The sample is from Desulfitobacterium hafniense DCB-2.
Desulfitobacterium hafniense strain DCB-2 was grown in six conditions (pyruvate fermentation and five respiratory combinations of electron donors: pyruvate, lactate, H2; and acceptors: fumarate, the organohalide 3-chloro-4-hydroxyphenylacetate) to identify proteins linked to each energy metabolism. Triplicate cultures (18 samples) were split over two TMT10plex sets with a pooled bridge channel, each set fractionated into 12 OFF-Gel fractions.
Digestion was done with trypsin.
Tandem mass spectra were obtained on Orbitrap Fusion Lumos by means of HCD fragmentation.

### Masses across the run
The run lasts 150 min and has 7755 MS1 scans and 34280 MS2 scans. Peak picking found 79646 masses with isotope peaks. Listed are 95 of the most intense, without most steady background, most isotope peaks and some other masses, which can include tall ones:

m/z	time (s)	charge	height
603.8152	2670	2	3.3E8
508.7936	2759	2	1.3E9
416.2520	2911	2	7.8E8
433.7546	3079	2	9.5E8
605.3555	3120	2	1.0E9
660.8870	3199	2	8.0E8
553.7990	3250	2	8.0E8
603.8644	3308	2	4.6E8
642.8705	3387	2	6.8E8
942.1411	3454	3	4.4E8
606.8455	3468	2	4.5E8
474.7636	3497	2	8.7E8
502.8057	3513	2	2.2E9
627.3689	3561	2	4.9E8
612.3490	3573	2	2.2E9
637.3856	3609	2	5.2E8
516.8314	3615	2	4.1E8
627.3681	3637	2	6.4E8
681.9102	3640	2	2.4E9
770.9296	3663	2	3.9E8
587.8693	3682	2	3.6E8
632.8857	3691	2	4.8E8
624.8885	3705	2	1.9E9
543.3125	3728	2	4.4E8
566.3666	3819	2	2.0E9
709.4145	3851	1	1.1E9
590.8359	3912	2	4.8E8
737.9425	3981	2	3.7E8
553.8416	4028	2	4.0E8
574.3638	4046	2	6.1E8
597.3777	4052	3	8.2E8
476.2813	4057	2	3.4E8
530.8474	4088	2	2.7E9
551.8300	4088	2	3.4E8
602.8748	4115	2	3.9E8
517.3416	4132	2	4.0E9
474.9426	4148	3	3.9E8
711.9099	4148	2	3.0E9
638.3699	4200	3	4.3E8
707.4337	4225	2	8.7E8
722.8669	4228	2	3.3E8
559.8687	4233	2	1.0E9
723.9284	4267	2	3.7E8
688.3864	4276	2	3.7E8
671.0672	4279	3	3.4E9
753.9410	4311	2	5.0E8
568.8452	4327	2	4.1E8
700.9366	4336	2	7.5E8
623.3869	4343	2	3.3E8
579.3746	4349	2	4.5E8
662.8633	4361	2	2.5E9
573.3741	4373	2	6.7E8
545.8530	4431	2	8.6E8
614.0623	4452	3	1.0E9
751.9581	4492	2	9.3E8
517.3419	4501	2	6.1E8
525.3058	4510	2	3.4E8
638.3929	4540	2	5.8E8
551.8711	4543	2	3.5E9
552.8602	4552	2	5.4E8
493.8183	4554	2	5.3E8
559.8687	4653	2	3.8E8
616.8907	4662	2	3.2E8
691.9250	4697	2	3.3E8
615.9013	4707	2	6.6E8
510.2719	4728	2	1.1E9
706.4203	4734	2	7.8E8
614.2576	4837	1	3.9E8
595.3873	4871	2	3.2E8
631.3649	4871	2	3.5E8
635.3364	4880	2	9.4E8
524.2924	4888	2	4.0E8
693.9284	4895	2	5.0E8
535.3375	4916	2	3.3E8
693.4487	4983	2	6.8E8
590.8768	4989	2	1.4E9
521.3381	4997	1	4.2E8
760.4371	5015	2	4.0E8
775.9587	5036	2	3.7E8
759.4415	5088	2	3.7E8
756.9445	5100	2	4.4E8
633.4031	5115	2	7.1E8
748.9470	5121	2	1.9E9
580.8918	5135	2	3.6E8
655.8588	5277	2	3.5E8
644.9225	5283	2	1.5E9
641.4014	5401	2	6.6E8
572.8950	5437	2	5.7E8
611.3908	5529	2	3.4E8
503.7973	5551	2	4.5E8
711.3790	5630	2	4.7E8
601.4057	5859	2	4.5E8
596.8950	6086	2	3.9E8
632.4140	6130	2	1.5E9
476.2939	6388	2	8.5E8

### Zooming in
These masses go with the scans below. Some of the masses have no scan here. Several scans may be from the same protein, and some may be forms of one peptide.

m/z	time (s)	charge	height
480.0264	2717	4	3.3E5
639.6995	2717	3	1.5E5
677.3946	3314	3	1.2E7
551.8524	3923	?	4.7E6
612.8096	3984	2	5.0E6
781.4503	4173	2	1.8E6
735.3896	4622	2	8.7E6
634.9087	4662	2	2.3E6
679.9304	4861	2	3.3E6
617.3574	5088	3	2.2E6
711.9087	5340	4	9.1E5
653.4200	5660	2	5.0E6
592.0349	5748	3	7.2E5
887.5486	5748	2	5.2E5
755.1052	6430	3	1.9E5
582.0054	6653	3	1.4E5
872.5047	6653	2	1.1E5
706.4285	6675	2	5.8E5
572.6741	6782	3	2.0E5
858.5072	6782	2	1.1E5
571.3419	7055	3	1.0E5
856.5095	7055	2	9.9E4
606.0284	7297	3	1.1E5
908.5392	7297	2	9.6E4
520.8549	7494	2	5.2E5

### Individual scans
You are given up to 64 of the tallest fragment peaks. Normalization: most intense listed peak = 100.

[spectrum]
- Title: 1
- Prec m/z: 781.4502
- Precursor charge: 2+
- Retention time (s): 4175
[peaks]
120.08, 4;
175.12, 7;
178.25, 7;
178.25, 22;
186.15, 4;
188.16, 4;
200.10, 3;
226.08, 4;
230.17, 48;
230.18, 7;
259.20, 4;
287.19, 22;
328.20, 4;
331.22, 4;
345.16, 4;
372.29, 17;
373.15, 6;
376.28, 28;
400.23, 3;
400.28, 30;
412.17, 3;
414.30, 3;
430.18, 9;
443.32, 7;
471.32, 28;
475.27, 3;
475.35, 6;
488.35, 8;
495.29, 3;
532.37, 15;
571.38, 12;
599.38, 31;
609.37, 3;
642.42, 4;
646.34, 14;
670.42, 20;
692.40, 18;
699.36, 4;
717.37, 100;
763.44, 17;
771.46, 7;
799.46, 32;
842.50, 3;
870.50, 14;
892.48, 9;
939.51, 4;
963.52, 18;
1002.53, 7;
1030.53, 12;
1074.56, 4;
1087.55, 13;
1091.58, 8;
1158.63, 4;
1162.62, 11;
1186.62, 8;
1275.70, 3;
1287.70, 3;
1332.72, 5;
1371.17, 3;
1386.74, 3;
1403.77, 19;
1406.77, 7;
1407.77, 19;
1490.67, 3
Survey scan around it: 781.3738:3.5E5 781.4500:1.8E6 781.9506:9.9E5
Peak annotations: 376.28 is y_1 +K[+229.1629] | 475.35 is y_2 +V | 532.37 is y_3 +G | 692.40 is y_4 +C[+57.0215] | 763.44 is y_5 +A | 892.48 is y_6 +E | 963.52 is y_7 +A | 1091.58 is y_8 +Q | 1162.62 is y_9 +A | 1275.70 is y_10 +L | 287.19 is b_1 +[+229.1629]-G | 400.28 is b_2 +L | 471.32 is b_3 +A | 599.38 is b_4 +Q | 670.42 is b_5 +A | 799.46 is b_6 +E | 870.50 is b_7 +A | 1030.53 is b_8 +C[+57.0215] | 1087.55 is b_9 +G | 1186.62 is b_10 +V | 1074.56 is y_8-NH3 | 259.20 is a_1 | 372.29 is a_2 | 443.32 is a_3 | 571.38 is a_4 | 642.42 is a_5 | 771.46 is a_6 | 842.50 is a_7 | 1002.53 is a_8 | 1158.63 is a_10 | 200.10 is int AQ | 230.17 is tag ion
Sequence: [+229.1629]-GLAQAEAC[+57.0215]GVK[+229.1629] 0.99

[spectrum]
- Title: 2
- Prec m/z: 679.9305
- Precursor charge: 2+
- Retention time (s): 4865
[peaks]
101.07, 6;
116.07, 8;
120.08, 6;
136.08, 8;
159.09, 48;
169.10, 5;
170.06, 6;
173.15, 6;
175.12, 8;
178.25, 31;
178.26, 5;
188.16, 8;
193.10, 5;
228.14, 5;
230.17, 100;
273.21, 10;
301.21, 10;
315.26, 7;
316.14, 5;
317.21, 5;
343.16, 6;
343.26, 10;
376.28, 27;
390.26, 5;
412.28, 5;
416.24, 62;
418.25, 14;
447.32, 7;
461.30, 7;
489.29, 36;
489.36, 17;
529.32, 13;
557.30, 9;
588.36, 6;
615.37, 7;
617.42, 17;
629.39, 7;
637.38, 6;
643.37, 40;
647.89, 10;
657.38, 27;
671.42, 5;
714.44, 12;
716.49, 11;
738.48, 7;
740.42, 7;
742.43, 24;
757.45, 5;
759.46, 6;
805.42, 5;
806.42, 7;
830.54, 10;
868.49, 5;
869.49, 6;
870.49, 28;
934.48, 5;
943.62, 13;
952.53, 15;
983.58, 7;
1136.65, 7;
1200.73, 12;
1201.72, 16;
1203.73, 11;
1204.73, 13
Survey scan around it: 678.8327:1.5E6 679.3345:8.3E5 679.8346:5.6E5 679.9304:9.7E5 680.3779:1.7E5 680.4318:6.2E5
Peak annotations: 376.28 is y_1 +K[+229.1629] | 489.36 is y_2 +I | 617.42 is y_3 +Q | 716.49 is y_4 +V | 830.54 is y_5 +N | 943.62 is y_6 +I | 301.21 is b_1 +[+229.1629]-A | 416.24 is b_2 +D | 529.32 is b_3 +I | 643.37 is b_4 +N | 742.43 is b_5 +V | 870.49 is b_6 +Q | 983.58 is b_7 +I | 273.21 is a_1 | 615.37 is a_4 | 714.44 is a_5 | 671.42 is parent-NH3++ | 343.16 is int DIN | 101.07 is imm. Q | 230.17 is tag ion
Sequence: [+229.1629]-ADINVQIK[+229.1629] 0.99

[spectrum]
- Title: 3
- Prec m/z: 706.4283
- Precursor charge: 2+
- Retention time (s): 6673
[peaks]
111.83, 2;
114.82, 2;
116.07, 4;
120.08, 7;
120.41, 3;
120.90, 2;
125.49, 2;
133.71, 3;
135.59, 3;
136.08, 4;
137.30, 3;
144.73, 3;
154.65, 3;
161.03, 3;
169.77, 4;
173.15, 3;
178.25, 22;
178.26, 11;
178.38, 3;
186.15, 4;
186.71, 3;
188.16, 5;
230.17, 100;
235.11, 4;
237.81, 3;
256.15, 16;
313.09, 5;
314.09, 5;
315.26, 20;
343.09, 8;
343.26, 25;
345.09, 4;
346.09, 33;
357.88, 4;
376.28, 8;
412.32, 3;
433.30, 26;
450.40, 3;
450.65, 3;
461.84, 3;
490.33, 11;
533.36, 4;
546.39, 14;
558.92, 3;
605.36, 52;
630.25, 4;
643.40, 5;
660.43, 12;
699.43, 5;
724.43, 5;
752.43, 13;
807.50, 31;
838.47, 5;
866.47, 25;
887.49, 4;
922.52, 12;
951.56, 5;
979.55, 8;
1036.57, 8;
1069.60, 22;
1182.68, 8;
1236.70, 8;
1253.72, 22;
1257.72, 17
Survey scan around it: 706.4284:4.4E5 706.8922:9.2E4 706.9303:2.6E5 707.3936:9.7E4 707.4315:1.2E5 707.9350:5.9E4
Peak annotations: 376.28 is y_1 +K[+229.1629] | 433.30 is y_2 +G | 546.39 is y_3 +L | 660.43 is y_4 +N | 807.50 is y_5 +F | 922.52 is y_6 +D | 1069.60 is y_7 +F | 343.26 is b_1 +[+229.1629]-I | 490.33 is b_2 +F | 605.36 is b_3 +D | 752.43 is b_4 +F | 866.47 is b_5 +N | 979.55 is b_6 +L | 1036.57 is b_7 +G | 643.40 is y_4-NH3 | 315.26 is a_1 | 724.43 is a_4 | 838.47 is a_5 | 951.56 is a_6 | 120.08 is imm. F | 230.17 is tag ion
Sequence: [+229.1629]-IFDFNLGK[+229.1629] 0.99

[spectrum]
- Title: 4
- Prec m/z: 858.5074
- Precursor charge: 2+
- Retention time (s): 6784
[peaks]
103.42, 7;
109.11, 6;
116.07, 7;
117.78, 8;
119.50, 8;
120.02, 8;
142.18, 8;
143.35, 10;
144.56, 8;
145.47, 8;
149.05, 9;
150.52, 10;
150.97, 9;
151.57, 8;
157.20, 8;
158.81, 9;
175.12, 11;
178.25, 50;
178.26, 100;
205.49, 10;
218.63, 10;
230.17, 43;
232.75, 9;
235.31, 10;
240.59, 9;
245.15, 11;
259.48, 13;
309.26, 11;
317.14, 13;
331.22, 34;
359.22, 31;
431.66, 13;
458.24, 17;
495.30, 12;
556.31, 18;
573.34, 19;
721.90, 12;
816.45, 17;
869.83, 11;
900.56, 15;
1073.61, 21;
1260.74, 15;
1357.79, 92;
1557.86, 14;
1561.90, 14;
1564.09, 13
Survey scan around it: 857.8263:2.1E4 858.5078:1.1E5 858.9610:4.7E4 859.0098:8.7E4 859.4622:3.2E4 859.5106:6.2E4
Peak annotations: 175.12 is y_1 +R | 573.34 is y_5 | 900.56 is y_8 +LTI | 1260.74 is y_11 +GLW[+3.9949] | 1357.79 is y_12 +P | 359.22 is b_1 +[+229.1629]-E | 816.45 is b_5 | 556.31 is y_5-NH3 | 1073.61 is y_9-NH3 | 331.22 is a_1 | 458.24 is int PGLW[+3.9949] | 230.17 is tag ion
Sequence: [+229.1629]-EPGLW[+3.9949]LTIPLSTR 0.40

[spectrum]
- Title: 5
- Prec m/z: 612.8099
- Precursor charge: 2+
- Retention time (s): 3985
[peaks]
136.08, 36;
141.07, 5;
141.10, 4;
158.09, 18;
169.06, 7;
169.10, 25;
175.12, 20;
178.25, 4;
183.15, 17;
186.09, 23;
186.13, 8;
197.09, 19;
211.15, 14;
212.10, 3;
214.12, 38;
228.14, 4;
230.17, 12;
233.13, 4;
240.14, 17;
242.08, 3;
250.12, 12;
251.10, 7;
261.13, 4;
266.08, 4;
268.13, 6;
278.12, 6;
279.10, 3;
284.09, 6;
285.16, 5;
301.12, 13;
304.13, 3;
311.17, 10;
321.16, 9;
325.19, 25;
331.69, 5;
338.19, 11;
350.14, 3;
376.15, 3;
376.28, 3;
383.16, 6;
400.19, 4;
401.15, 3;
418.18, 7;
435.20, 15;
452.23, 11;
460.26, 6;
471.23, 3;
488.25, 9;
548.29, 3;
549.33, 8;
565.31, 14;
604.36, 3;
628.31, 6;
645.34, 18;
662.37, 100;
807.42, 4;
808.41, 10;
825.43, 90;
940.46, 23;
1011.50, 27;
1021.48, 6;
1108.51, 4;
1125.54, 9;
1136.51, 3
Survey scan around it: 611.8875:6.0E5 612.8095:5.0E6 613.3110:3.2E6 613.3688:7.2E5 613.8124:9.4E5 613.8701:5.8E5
Peak annotations: 175.12 is y_1 +R | 338.19 is y_2 +Y | 452.23 is y_3 +N | 565.31 is y_4 +L | 662.37 is y_5 +P | 331.69 is y_5++ | 825.43 is y_6 +Y | 940.46 is y_7 +D | 1011.50 is y_8 +A | 1125.54 is y_9 +N | 214.12 is b_2 +VN | 285.16 is b_3 +A | 400.19 is b_4 +D | 158.09 is y_1-NH3 | 321.16 is y_2-NH3 | 435.20 is y_3-NH3 | 548.29 is y_4-NH3 | 645.34 is y_5-NH3 | 808.41 is y_6-NH3 | 1108.51 is y_9-NH3 | 197.09 is b_2-NH3 | 268.13 is b_3-NH3 | 383.16 is b_4-NH3 | 186.13 is a_2 | 183.15 is int PL-CO | 186.09 is int NA | 211.15 is int PL | 228.14 is int LN | 233.13 is int YP-CO | 250.12 is int NY-CO | 251.10 is int DY-CO | 261.13 is int YP | 278.12 is int NY | 279.10 is int DY | 301.12 is int NAD | 325.19 is int PLN | 350.14 is int ADY | 376.15 is int DYP | 488.25 is int YPLN | 136.08 is imm. Y
Sequence: VNADYPLNYR 0.99

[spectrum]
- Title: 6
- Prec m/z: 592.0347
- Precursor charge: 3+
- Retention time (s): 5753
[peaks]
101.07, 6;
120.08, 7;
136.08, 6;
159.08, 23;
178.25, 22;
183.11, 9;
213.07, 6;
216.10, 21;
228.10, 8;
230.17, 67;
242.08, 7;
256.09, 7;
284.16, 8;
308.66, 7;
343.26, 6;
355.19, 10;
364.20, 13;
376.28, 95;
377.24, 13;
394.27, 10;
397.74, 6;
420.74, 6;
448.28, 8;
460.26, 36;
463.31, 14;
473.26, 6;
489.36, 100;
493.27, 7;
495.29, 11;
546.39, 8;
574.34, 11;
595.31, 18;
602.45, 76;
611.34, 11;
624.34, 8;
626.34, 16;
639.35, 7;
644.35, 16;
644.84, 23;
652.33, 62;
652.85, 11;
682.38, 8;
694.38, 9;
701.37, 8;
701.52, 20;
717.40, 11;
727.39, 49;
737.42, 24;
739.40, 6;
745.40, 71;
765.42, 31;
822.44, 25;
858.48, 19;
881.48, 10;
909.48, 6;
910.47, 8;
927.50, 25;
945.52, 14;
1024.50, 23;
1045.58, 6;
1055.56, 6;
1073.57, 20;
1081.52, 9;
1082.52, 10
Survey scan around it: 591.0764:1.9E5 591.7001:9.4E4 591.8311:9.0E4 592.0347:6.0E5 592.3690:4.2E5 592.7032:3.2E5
Peak annotations: 376.28 is y_1 +K[+229.1629] | 489.36 is y_2 +L | 602.45 is y_3 +I | 701.52 is y_4 +V | 460.26 is b_2 +[+229.1629]-TE | 644.35 is b_4 +PS | 745.40 is b_5 +T | 858.48 is b_6 +L | 945.52 is b_7 +S | 1073.57 is b_8 +Q | 626.34 is b_4-H2O | 727.39 is b_5-H2O | 927.50 is b_7-H2O | 1055.56 is b_8-H2O | 717.40 is a_5 | 1045.58 is a_8 | 216.10 is int SQ | 101.07 is imm. Q | 230.17 is tag ion
Sequence: [+229.1629]-TEPSTLSQVILK[+229.1629] 0.99

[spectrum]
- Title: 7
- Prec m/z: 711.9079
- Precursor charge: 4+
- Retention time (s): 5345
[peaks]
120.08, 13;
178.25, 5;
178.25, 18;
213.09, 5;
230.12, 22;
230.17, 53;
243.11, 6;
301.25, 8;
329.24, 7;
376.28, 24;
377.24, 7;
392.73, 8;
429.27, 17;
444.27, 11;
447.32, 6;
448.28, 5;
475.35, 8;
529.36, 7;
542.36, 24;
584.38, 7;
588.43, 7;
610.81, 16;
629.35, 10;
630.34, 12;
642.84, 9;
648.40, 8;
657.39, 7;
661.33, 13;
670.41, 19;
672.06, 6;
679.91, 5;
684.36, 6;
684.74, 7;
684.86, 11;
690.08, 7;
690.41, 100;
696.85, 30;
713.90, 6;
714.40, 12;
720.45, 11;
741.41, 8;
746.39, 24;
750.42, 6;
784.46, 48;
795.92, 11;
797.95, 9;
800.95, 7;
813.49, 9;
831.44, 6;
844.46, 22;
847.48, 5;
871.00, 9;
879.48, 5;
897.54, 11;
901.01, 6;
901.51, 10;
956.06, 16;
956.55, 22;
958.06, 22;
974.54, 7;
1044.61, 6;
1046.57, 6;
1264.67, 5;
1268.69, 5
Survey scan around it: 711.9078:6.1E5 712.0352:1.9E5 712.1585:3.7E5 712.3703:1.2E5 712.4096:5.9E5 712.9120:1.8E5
Peak annotations: 376.28 is y_1 +K[+229.1629] | 447.32 is y_2 +A | 584.38 is y_3 +H | 657.39 is y_7++ | 750.42 is y_9++ +AD | 800.95 is y_10++ +T | 844.46 is y_11++ +S | 901.01 is y_12++ +I | 974.54 is y_13++ +F | 429.27 is b_2 +[+229.1629]-QA | 542.36 is b_3 +I | 670.41 is b_4 +Q | 784.46 is b_5 +N | 897.54 is b_6 +I | 1044.61 is b_7 +F | 120.08 is imm. F | 230.17 is tag ion | 901.51 is y_12++ iso1
Sequence: [+229.1629]-QAIQNIFISTADNEK[+229.1629]EHAK[+229.1629] 0.99

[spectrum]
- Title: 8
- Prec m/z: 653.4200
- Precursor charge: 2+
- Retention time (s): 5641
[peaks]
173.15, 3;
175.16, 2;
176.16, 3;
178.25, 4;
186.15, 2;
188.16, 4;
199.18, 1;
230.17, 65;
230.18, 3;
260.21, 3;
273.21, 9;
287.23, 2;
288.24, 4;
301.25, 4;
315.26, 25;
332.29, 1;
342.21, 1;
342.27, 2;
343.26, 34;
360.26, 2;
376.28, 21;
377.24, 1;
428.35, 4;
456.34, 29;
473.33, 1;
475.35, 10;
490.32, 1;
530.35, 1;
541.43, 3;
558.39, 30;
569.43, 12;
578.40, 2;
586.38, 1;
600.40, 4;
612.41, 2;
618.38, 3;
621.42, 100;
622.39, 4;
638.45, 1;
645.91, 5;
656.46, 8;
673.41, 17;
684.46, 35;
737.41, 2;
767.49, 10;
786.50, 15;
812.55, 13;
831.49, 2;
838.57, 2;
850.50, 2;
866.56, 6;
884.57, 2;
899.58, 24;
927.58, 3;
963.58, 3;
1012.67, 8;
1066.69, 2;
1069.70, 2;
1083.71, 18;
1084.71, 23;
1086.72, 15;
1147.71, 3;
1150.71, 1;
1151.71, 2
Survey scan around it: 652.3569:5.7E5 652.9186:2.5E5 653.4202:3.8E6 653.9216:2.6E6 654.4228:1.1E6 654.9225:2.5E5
Peak annotations: 376.28 is y_1 +K[+229.1629] | 475.35 is y_2 +V | 622.39 is y_3 +M[+15.9949] | 737.41 is y_4 +D | 850.50 is y_5 +L | 963.58 is y_6 +L | 343.26 is b_1 +[+229.1629]-I | 456.34 is b_2 +L | 569.43 is b_3 +L | 684.46 is b_4 +D | 831.49 is b_5 +M[+15.9949] | 558.39 is y_3-CH4SO | 673.41 is y_4-CH4SO | 786.50 is y_5-CH4SO | 899.58 is y_6-CH4SO | 767.49 is b_5-CH4SO | 866.56 is b_6-CH4SO | 315.26 is a_1 | 428.35 is a_2 | 541.43 is a_3 | 656.46 is a_4 | 621.42 is parent-CH4SO++ | 342.21 is int LLD | 230.17 is tag ion
Sequence: [+229.1629]-ILLDM[+15.9949]VK[+229.1629] 0.99

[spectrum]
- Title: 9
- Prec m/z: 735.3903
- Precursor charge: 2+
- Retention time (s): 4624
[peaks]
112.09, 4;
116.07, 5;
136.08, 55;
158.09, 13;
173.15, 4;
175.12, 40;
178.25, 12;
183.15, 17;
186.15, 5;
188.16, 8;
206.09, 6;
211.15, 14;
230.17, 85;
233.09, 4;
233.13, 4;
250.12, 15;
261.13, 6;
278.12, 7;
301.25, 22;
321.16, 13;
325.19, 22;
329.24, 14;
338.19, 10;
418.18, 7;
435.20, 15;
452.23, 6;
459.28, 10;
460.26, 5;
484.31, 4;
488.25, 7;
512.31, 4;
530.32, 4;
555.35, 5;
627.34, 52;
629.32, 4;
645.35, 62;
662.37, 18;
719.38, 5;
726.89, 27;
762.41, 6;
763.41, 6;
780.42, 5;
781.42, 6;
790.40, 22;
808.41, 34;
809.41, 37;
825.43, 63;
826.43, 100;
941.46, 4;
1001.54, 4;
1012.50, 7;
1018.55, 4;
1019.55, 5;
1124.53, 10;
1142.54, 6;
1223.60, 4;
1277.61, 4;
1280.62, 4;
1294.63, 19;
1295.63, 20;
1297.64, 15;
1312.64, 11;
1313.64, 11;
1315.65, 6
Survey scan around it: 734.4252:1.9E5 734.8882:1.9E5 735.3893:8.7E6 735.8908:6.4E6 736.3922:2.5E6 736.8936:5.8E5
Peak annotations: nothing assigned
Sequence: no reliable match

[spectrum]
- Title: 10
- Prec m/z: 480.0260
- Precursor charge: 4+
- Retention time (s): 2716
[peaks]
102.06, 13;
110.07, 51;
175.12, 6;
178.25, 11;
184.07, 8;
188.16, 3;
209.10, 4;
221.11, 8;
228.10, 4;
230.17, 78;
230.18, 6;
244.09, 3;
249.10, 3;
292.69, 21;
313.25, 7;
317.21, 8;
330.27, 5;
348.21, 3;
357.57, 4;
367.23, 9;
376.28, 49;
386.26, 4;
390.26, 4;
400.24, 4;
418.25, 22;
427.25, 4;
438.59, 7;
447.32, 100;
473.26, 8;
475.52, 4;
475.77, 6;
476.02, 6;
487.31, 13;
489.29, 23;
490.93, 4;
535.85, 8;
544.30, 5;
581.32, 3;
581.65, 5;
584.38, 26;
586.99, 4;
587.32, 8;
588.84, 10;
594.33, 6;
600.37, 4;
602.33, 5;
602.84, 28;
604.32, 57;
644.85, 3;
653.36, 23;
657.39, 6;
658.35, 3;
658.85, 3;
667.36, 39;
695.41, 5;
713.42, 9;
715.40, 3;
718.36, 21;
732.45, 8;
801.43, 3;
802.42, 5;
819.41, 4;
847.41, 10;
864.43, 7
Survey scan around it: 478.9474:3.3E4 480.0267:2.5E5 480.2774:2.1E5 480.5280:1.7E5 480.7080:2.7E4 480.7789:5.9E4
Relative to scan 7, the neutral mass is about 927.53 Da lighter. The peaks in common include scan 7's y_1, y_2, y_3 and y_7++.
Peak annotations: 376.28 is y_1 +K[+229.1629] | 447.32 is y_2 +A | 584.38 is y_3 +H | 292.69 is y_3++ | 713.42 is y_4 +E | 535.85 is y_5++ +K[+229.1629] | 357.57 is y_5+++ | 600.37 is y_6++ +E | 657.39 is y_7++ +N | 438.59 is y_7+++ | 317.21 is b_1 +[+229.1629]-S | 418.25 is b_2 +T | 489.29 is b_3 +A | 604.32 is b_4 +D | 718.36 is b_5 +N | 847.41 is b_6 +E | 602.84 is b_7++ +K[+229.1629] | 667.36 is b_8++ +E | 490.93 is b_9+++ +H | 695.41 is y_4-H2O | 348.21 is y_4-H2O++ | 400.24 is b_2-H2O | 594.33 is b_7-NH3++ | 658.35 is b_8-H2O++ | 658.85 is b_8-NH3++ | 390.26 is a_2 | 819.41 is a_6 | 475.52 is parent-H2O++++ | 475.77 is parent-NH3++++ | 209.10 is int HA | 244.09 is int NE | 102.06 is imm. E | 110.07 is imm. H | 230.17 is tag ion | 476.02 is parent-NH3++++ iso1
Sequence: [+229.1629]-STADNEK[+229.1629]EHAK[+229.1629] 0.99

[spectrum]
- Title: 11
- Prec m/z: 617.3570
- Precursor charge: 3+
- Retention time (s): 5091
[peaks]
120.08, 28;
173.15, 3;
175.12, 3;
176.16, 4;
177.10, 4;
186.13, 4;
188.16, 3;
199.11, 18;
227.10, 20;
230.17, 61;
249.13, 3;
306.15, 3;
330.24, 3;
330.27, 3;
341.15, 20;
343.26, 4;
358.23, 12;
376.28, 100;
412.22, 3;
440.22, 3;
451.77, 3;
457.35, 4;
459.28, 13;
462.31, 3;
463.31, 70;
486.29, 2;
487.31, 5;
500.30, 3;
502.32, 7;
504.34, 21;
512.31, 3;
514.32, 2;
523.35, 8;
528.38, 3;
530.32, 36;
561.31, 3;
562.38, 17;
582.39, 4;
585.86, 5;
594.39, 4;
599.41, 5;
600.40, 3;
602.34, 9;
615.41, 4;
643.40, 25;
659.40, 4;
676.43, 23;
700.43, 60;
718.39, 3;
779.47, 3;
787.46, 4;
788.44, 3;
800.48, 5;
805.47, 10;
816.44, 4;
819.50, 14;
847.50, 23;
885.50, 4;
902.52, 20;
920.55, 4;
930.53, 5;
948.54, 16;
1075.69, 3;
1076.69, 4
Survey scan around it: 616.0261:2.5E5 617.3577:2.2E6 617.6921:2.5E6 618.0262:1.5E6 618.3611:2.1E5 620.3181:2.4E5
Peak annotations: 376.28 is y_1 +K[+229.1629] | 463.31 is y_2 +S | 562.38 is y_3 +V | 676.43 is y_4 +N | 805.47 is y_5 +E | 902.52 is y_6 +P | 451.77 is y_6++ | 358.23 is b_1 +[+229.1629]-Q | 459.28 is b_2 +T | 530.32 is b_3 +A | 643.40 is b_4 +L | 700.43 is b_5 +G | 847.50 is b_6 +F | 948.54 is b_7 +T | 659.40 is y_4-NH3 | 787.46 is y_5-H2O | 788.44 is y_5-NH3 | 885.50 is y_6-NH3 | 512.31 is b_3-H2O | 930.53 is b_7-H2O | 330.24 is a_1 | 502.32 is a_3 | 615.41 is a_4 | 819.50 is a_6 | 920.55 is a_7 | 199.11 is int TP | 227.10 is int PE | 249.13 is int FT | 306.15 is int GFT | 341.15 is int PEN | 440.22 is int PENV | 120.08 is imm. F | 230.17 is tag ion
Sequence: [+229.1629]-QTALGFTPENVSK[+229.1629] 0.99
Probable second peptide in the scan: [+229.1629]-VGSEVVNSAGQAFK[+229.1629] [z=3] - 523.35 is y_2 | 594.39 is y_3 | 602.34 is b_4 | 779.47 is y_5 | 800.48 is b_6

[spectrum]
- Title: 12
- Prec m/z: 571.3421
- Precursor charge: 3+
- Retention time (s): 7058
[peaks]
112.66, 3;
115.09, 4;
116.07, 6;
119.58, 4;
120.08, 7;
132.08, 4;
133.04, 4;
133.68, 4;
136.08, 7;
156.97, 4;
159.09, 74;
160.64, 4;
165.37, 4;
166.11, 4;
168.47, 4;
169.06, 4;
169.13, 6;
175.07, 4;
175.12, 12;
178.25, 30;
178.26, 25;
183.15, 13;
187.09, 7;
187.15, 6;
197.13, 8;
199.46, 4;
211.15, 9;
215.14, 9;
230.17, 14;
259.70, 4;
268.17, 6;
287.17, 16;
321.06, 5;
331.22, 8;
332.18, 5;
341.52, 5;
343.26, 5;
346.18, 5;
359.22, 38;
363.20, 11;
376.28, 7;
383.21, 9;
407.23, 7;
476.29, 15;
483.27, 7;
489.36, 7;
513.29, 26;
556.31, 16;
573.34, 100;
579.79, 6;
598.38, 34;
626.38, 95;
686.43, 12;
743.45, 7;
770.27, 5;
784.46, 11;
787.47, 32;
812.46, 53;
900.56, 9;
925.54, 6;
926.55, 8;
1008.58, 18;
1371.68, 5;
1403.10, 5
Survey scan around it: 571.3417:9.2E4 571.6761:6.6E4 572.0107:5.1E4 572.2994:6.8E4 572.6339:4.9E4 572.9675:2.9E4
Peak annotations: 175.12 is y_1 +R | 363.20 is y_3 +ST | 476.29 is y_4 +L | 573.34 is y_5 +P | 287.17 is y_5++ | 686.43 is y_6 +I | 787.47 is y_7 +T | 900.56 is y_8 +L | 359.22 is b_1 +[+229.1629]-E | 513.29 is b_3 +PG | 626.38 is b_4 +L | 812.46 is b_5 +W | 925.54 is b_6 +L | 346.18 is y_3-NH3 | 556.31 is y_5-NH3 | 1008.58 is b_7-H2O | 331.22 is a_1 | 598.38 is a_4 | 784.46 is a_5 | 183.15 is int IP-CO | 187.15 is int LT-CO | 197.13 is int LT-H2O | 211.15 is int IP | 215.14 is int LT | 268.17 is int PGL | 159.09 is imm. W | 230.17 is tag ion
Sequence: [+229.1629]-EPGLWLTIPLSTR 0.99

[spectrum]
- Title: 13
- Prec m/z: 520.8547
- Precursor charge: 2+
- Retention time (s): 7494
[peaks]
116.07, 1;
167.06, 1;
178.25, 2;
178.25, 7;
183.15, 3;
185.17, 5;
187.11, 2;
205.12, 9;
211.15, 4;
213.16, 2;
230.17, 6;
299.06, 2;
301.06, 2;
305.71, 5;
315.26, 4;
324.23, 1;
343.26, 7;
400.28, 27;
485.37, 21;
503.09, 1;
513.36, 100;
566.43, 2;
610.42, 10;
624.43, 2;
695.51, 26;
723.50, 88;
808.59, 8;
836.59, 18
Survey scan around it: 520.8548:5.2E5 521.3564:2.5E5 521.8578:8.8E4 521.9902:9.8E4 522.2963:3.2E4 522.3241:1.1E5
Peak annotations: 205.12 is y_2 +VS | 343.26 is b_1 +[+229.1629]-L | 400.28 is b_2 +G | 513.36 is b_3 +I | 610.42 is b_4 +P | 723.50 is b_5 +L | 836.59 is b_6 +L | 187.11 is y_2-H2O | 315.26 is a_1 | 485.37 is a_3 | 695.51 is a_5 | 808.59 is a_6 | 183.15 is int IP-CO | 185.17 is int LV-CO | 211.15 is int IP | 213.16 is int LV | 324.23 is int IPL | 230.17 is tag ion
Sequence: [+229.1629]-LGIPLLVS 0.99

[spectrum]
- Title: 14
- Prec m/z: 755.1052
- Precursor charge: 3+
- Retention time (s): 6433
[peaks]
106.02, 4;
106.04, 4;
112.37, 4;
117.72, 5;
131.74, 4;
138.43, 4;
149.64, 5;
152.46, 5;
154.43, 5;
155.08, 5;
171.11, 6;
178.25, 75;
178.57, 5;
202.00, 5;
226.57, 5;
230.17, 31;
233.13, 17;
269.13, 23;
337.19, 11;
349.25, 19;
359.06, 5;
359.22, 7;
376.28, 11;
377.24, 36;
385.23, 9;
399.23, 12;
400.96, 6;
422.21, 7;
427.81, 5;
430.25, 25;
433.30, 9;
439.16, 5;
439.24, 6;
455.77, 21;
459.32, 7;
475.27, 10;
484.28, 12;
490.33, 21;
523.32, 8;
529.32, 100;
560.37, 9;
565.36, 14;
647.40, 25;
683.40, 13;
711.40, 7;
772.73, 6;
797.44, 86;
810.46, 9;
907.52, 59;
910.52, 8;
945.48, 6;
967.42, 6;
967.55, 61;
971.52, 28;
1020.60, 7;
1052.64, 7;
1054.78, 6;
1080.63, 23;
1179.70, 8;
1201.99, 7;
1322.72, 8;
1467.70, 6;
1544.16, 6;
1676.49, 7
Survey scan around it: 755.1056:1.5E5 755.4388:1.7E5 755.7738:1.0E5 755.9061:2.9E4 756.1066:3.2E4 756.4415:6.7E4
Peak annotations: 376.28 is y_1 +K[+229.1629] | 523.32 is y_2 +M[+15.9949] | 711.40 is y_4 +ST | 971.52 is y_6 +PY | 359.22 is b_1 +[+229.1629]-E | 430.25 is b_2 +A | 529.32 is b_3 +V | 683.40 is b_5 +PG | 797.44 is b_6 +N | 910.52 is b_7 +L | 967.55 is b_8 +G | 1080.63 is b_9 +L | 1179.70 is b_10 +V | 459.32 is y_2-CH4SO | 560.37 is y_3-CH4SO | 647.40 is y_4-CH4SO | 907.52 is y_6-CH4SO | 1020.60 is y_7-CH4SO | 810.46 is y_13-H2O++ | 1052.64 is a_9 | 269.13 is int PGN | 439.24 is int PGNLG | 230.17 is tag ion
Sequence: [+229.1629]-EAVPGNLGLVLPYSTM[+15.9949]K[+229.1629] 0.99

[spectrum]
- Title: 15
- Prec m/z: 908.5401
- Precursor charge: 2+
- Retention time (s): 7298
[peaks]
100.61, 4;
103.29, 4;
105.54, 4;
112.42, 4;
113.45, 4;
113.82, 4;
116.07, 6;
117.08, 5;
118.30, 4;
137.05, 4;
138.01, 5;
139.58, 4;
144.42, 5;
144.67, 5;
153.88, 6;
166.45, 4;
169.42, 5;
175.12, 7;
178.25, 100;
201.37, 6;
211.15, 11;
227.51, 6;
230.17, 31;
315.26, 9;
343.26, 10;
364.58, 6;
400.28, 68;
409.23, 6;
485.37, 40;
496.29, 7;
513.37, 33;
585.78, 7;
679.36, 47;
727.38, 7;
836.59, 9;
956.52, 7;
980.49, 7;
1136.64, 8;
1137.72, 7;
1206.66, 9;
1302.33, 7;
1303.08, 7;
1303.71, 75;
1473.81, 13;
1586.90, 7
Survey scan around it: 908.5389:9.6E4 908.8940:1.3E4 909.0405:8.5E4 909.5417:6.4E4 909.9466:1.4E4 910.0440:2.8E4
Against scan 13, the neutral mass is about 775.37 Da heavier. Shared peaks include that scan's b_1, b_2, b_3 and b_6. Shifted by that mass: that scan's y_2 to 980.49 (y_10 here).
Peak annotations: 175.12 is y_1 +R | 679.36 is y_7 | 980.49 is y_10 +VSD | 1206.66 is y_12 +LL | 1303.71 is y_13 +P | 1473.81 is y_15 +GI | 343.26 is b_1 +[+229.1629]-L | 400.28 is b_2 +G | 513.37 is b_3 +I | 836.59 is b_6 +PLL | 1137.72 is b_9 +VSD | 315.26 is a_1 | 485.37 is a_3 | 211.15 is int IP | 230.17 is tag ion
Sequence: [+229.1629]-LGIPLLVSDVGGSFGR 0.90

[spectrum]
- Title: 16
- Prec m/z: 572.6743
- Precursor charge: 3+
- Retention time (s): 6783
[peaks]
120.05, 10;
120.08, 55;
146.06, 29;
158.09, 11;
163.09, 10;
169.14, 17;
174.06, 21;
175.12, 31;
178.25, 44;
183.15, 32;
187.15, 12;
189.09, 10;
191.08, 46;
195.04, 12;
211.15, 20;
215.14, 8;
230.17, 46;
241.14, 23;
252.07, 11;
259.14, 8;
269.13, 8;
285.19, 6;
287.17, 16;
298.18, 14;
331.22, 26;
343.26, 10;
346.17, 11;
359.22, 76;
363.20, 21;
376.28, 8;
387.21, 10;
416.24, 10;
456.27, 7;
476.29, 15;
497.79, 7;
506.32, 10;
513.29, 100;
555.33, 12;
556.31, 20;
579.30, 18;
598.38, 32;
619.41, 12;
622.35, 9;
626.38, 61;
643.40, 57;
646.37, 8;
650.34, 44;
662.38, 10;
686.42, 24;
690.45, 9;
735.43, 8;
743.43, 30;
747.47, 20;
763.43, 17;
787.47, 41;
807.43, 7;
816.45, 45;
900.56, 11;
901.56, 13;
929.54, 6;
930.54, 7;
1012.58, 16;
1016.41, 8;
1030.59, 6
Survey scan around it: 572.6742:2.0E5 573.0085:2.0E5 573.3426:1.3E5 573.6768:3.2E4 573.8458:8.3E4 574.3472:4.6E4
Compared with scan 12, this peptide measures about 4.00 Da heavier. The peaks in common include that scan's b_4, y_1, y_3, y_4, y_5++, y_6, y_7 and y_8. Moved by the same mass: that scan's b_5 to 816.45, b_6 to 929.54.
Peak annotations: 175.12 is y_1 +R | 363.20 is y_3 +ST | 476.29 is y_4 +L | 287.17 is y_5++ +P | 686.42 is y_6 +I | 787.47 is y_7 +T | 900.56 is y_8 +L | 359.22 is b_1 +[+229.1629]-E | 456.27 is b_2 +P | 513.29 is b_3 +G | 626.38 is b_4 +L | 816.45 is b_5 +W[+3.9949] | 929.54 is b_6 +L | 1030.59 is b_7 +T | 158.09 is y_1-NH3 | 259.14 is y_2-NH3 | 346.17 is y_3-NH3 | 555.33 is y_5-H2O | 556.31 is y_5-NH3 | 1012.58 is b_7-H2O | 331.22 is a_1 | 598.38 is a_4 | 183.15 is int IP-CO | 187.15 is int LT-CO | 189.09 is int ST | 211.15 is int IP | 215.14 is int LT | 298.18 is int PLS | 230.17 is tag ion | 901.56 is y_8 iso1 | 930.54 is b_6 iso1
Sequence: [+229.1629]-EPGLW[+3.9949]LTIPLSTR 0.90

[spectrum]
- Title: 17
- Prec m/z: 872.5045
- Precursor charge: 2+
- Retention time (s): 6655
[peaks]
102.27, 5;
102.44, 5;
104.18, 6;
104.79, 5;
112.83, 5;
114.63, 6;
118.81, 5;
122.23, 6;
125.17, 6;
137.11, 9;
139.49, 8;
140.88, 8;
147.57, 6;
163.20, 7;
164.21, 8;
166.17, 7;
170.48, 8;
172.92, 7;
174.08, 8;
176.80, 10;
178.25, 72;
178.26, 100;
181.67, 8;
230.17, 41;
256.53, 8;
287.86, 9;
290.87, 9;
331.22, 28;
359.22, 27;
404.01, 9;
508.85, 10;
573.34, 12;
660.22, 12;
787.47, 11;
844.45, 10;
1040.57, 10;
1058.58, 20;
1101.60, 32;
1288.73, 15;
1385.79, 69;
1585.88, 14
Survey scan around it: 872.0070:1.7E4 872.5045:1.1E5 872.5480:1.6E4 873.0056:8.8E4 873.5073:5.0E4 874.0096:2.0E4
Compared with scan 12, the neutral mass is about 31.99 Da heavier. The peaks in common include scan 12's b_1, y_5 and y_7. Moved by the same mass: scan 12's b_5 to 844.45.
Peak annotations: 573.34 is y_5 | 787.47 is y_7 +TI | 1288.73 is y_11 | 1385.79 is y_12 +P | 359.22 is b_1 +[+229.1629]-E | 844.45 is b_5 | 1058.58 is b_7 +LT | 1101.60 is y_9-NH3 | 1040.57 is b_7-H2O | 331.22 is a_1 | 230.17 is tag ion
Sequence: [+229.1629]-EPGLW[+31.9898]LTIPLSTR 0.90

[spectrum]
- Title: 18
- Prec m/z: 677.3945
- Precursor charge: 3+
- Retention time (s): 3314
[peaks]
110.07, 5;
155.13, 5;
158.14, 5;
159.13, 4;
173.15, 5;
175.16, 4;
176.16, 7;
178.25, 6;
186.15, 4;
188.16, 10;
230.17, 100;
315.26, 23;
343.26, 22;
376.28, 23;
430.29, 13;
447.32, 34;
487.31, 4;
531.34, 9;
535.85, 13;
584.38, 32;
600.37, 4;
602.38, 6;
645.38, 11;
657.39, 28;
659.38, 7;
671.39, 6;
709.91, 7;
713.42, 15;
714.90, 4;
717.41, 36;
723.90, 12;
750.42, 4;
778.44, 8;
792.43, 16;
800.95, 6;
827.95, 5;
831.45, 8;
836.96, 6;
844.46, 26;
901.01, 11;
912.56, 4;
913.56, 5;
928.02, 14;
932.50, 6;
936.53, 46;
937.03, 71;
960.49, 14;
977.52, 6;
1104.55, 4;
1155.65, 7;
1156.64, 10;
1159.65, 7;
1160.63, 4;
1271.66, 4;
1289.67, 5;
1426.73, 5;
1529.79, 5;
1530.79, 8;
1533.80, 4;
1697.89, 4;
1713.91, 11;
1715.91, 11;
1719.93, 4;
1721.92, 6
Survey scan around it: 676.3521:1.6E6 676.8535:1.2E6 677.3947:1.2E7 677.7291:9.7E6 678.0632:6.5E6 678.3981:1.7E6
Against scan 10, the neutral mass is about 113.09 Da heavier. Shared peaks include that scan's y_1, y_2, y_3, y_4, y_5++, y_6++ and y_7++. Moved by the same mass: that scan's b_1 to 430.29 (b_2 here), b_2 to 531.34 (b_3 here), b_3 to 602.38 (b_4 here), b_4 to 717.41 (b_5 here), b_5 to 831.45 (b_6 here).
Peak annotations: 376.28 is y_1 +K[+229.1629] | 447.32 is y_2 +A | 584.38 is y_3 +H | 713.42 is y_4 +E | 535.85 is y_5++ +K[+229.1629] | 600.37 is y_6++ +E | 657.39 is y_7++ +N | 714.90 is y_8++ +D | 750.42 is y_9++ +A | 800.95 is y_10++ +T | 844.46 is y_11++ +S | 343.26 is b_1 +[+229.1629]-I | 430.29 is b_2 +S | 531.34 is b_3 +T | 602.38 is b_4 +A | 717.41 is b_5 +D | 831.45 is b_6 +N | 960.49 is b_7 +E | 659.38 is b_8++ +K[+229.1629] | 723.90 is b_9++ +E | 792.43 is b_10++ +H | 827.95 is b_11++ +A | 315.26 is a_1 | 932.50 is a_7 | 671.39 is parent-H2O+++ | 487.31 is int EK[+229.1629] | 110.07 is imm. H | 230.17 is tag ion
Sequence: [+229.1629]-ISTADNEK[+229.1629]EHAK[+229.1629] 0.99

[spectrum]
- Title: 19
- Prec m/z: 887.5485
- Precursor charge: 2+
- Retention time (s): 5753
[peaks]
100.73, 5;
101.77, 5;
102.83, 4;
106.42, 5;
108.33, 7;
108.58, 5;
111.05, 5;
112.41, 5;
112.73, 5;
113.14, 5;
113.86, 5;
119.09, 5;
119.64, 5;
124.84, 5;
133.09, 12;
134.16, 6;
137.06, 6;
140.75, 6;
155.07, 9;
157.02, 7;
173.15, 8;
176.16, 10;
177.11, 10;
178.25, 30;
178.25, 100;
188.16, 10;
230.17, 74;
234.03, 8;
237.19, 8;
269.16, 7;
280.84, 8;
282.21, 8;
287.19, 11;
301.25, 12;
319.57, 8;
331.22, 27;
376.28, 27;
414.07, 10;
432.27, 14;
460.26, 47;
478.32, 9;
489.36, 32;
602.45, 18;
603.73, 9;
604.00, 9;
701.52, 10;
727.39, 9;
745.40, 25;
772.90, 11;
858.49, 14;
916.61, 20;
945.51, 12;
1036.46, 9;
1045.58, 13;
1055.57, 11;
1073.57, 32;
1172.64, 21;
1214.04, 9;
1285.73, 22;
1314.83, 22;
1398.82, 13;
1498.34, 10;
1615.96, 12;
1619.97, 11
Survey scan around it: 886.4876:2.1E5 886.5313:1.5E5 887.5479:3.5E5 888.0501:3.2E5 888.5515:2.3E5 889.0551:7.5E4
Same neutral mass as scan 6, in a different charge state and at about the same time. The peaks in common include scan 6's b_5, b_6, b_7, b_8, y_1, y_2, y_3 and y_4.
Peak annotations: 376.28 is y_1 +K[+229.1629] | 489.36 is y_2 +L | 602.45 is y_3 +I | 701.52 is y_4 +V | 916.61 is y_6 +SQ | 1314.83 is y_10 | 331.22 is b_1 +[+229.1629]-T | 460.26 is b_2 +E | 745.40 is b_5 +PST | 858.49 is b_6 +L | 945.51 is b_7 +S | 1073.57 is b_8 +Q | 1172.64 is b_9 +V | 1285.73 is b_10 +I | 1398.82 is b_11 +L | 727.39 is b_5-H2O | 1055.57 is b_8-H2O | 432.27 is a_2 | 1045.58 is a_8 | 230.17 is tag ion
Sequence: [+229.1629]-TEPSTLSQVILK[+229.1629] 0.99

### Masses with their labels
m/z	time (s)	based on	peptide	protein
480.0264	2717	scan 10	[+229.1629]-STADNEK[+229.1629]EHAK[+229.1629]	Rubrerythrin (B8G1S6)
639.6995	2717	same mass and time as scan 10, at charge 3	[+229.1629]-STADNEK[+229.1629]EHAK[+229.1629]	Rubrerythrin (B8G1S6)
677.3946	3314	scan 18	[+229.1629]-ISTADNEK[+229.1629]EHAK[+229.1629]	Rubrerythrin (B8G1S6)
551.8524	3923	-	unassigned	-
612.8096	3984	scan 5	VNADYPLNYR	Rubrerythrin (B8G1S6)
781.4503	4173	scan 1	[+229.1629]-GLAQAEAC[+57.0215]GVK[+229.1629]	FAD-dependent protein C-terminal domain-containing protein (B8G0Z9)
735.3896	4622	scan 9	unassigned	-
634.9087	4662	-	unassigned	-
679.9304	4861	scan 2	[+229.1629]-ADINVQIK[+229.1629]	Tail fiber protein (B8FZ58)
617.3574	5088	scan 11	[+229.1629]-QTALGFTPENVSK[+229.1629]	Tail fiber protein (B8FZ58)
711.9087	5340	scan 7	[+229.1629]-QAIQNIFISTADNEK[+229.1629]EHAK[+229.1629]	Rubrerythrin (B8G1S6)
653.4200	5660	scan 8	[+229.1629]-ILLDM[+15.9949]VK[+229.1629]	deoB
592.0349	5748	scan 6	[+229.1629]-TEPSTLSQVILK[+229.1629]	Uncharacterized protein (B8G0S5)
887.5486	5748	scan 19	[+229.1629]-TEPSTLSQVILK[+229.1629]	Uncharacterized protein (B8G0S5)
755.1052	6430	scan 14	[+229.1629]-EAVPGNLGLVLPYSTM[+15.9949]K[+229.1629]	FAD-dependent protein C-terminal domain-containing protein (B8G0Z9)
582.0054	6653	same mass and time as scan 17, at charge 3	[+229.1629]-EPGLW[+31.9898]LTIPLSTR	Band 7 protein (B8FWW4)
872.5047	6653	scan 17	[+229.1629]-EPGLW[+31.9898]LTIPLSTR	Band 7 protein (B8FWW4)
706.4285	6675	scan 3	[+229.1629]-IFDFNLGK[+229.1629]	Uncharacterized protein (B8G0S5)
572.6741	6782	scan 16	[+229.1629]-EPGLW[+3.9949]LTIPLSTR	Band 7 protein (B8FWW4)
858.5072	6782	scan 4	[+229.1629]-EPGLW[+3.9949]LTIPLSTR (only a guess)	Band 7 protein (B8FWW4), if the peptide is right
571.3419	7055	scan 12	[+229.1629]-EPGLWLTIPLSTR	Band 7 protein (B8FWW4)
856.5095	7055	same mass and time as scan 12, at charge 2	[+229.1629]-EPGLWLTIPLSTR	Band 7 protein (B8FWW4)
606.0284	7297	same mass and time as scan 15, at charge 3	[+229.1629]-LGIPLLVSDVGGSFGR	cheD
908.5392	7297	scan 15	[+229.1629]-LGIPLLVSDVGGSFGR	cheD
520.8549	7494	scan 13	[+229.1629]-LGIPLLVS	cheD

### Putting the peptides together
- Scans 1 and 14: 2 peptides of FAD-dependent protein C-terminal domain-containing protein (Dhaf_1155, B8G0Z9). These scans cover residues 381-397 and 457-467 of its 477 residues.
- Scans 2 and 11: 2 peptides of Tail fiber protein (Dhaf_4815, B8FZ58). These scans cover residues 2-9 and 49-61 of its 252 residues.
- Scans 3, 6 and 19: 2 peptides of Uncharacterized protein (Dhaf_0276, B8G0S5). These scans cover residues 9-20 and 207-214 of its 254 residues.
- Scans 5, 7, 10 and 18: 4 peptides of Rubrerythrin (Dhaf_0382, B8G1S6). These scans cover residues 39-57 and 76-85 of its 194 residues.
- Scans 13 and 15: 2 peptides of Probable chemoreceptor glutamine deamidase CheD (cheD, B8FTP6). These scans cover residues 122-137 of its 160 residues.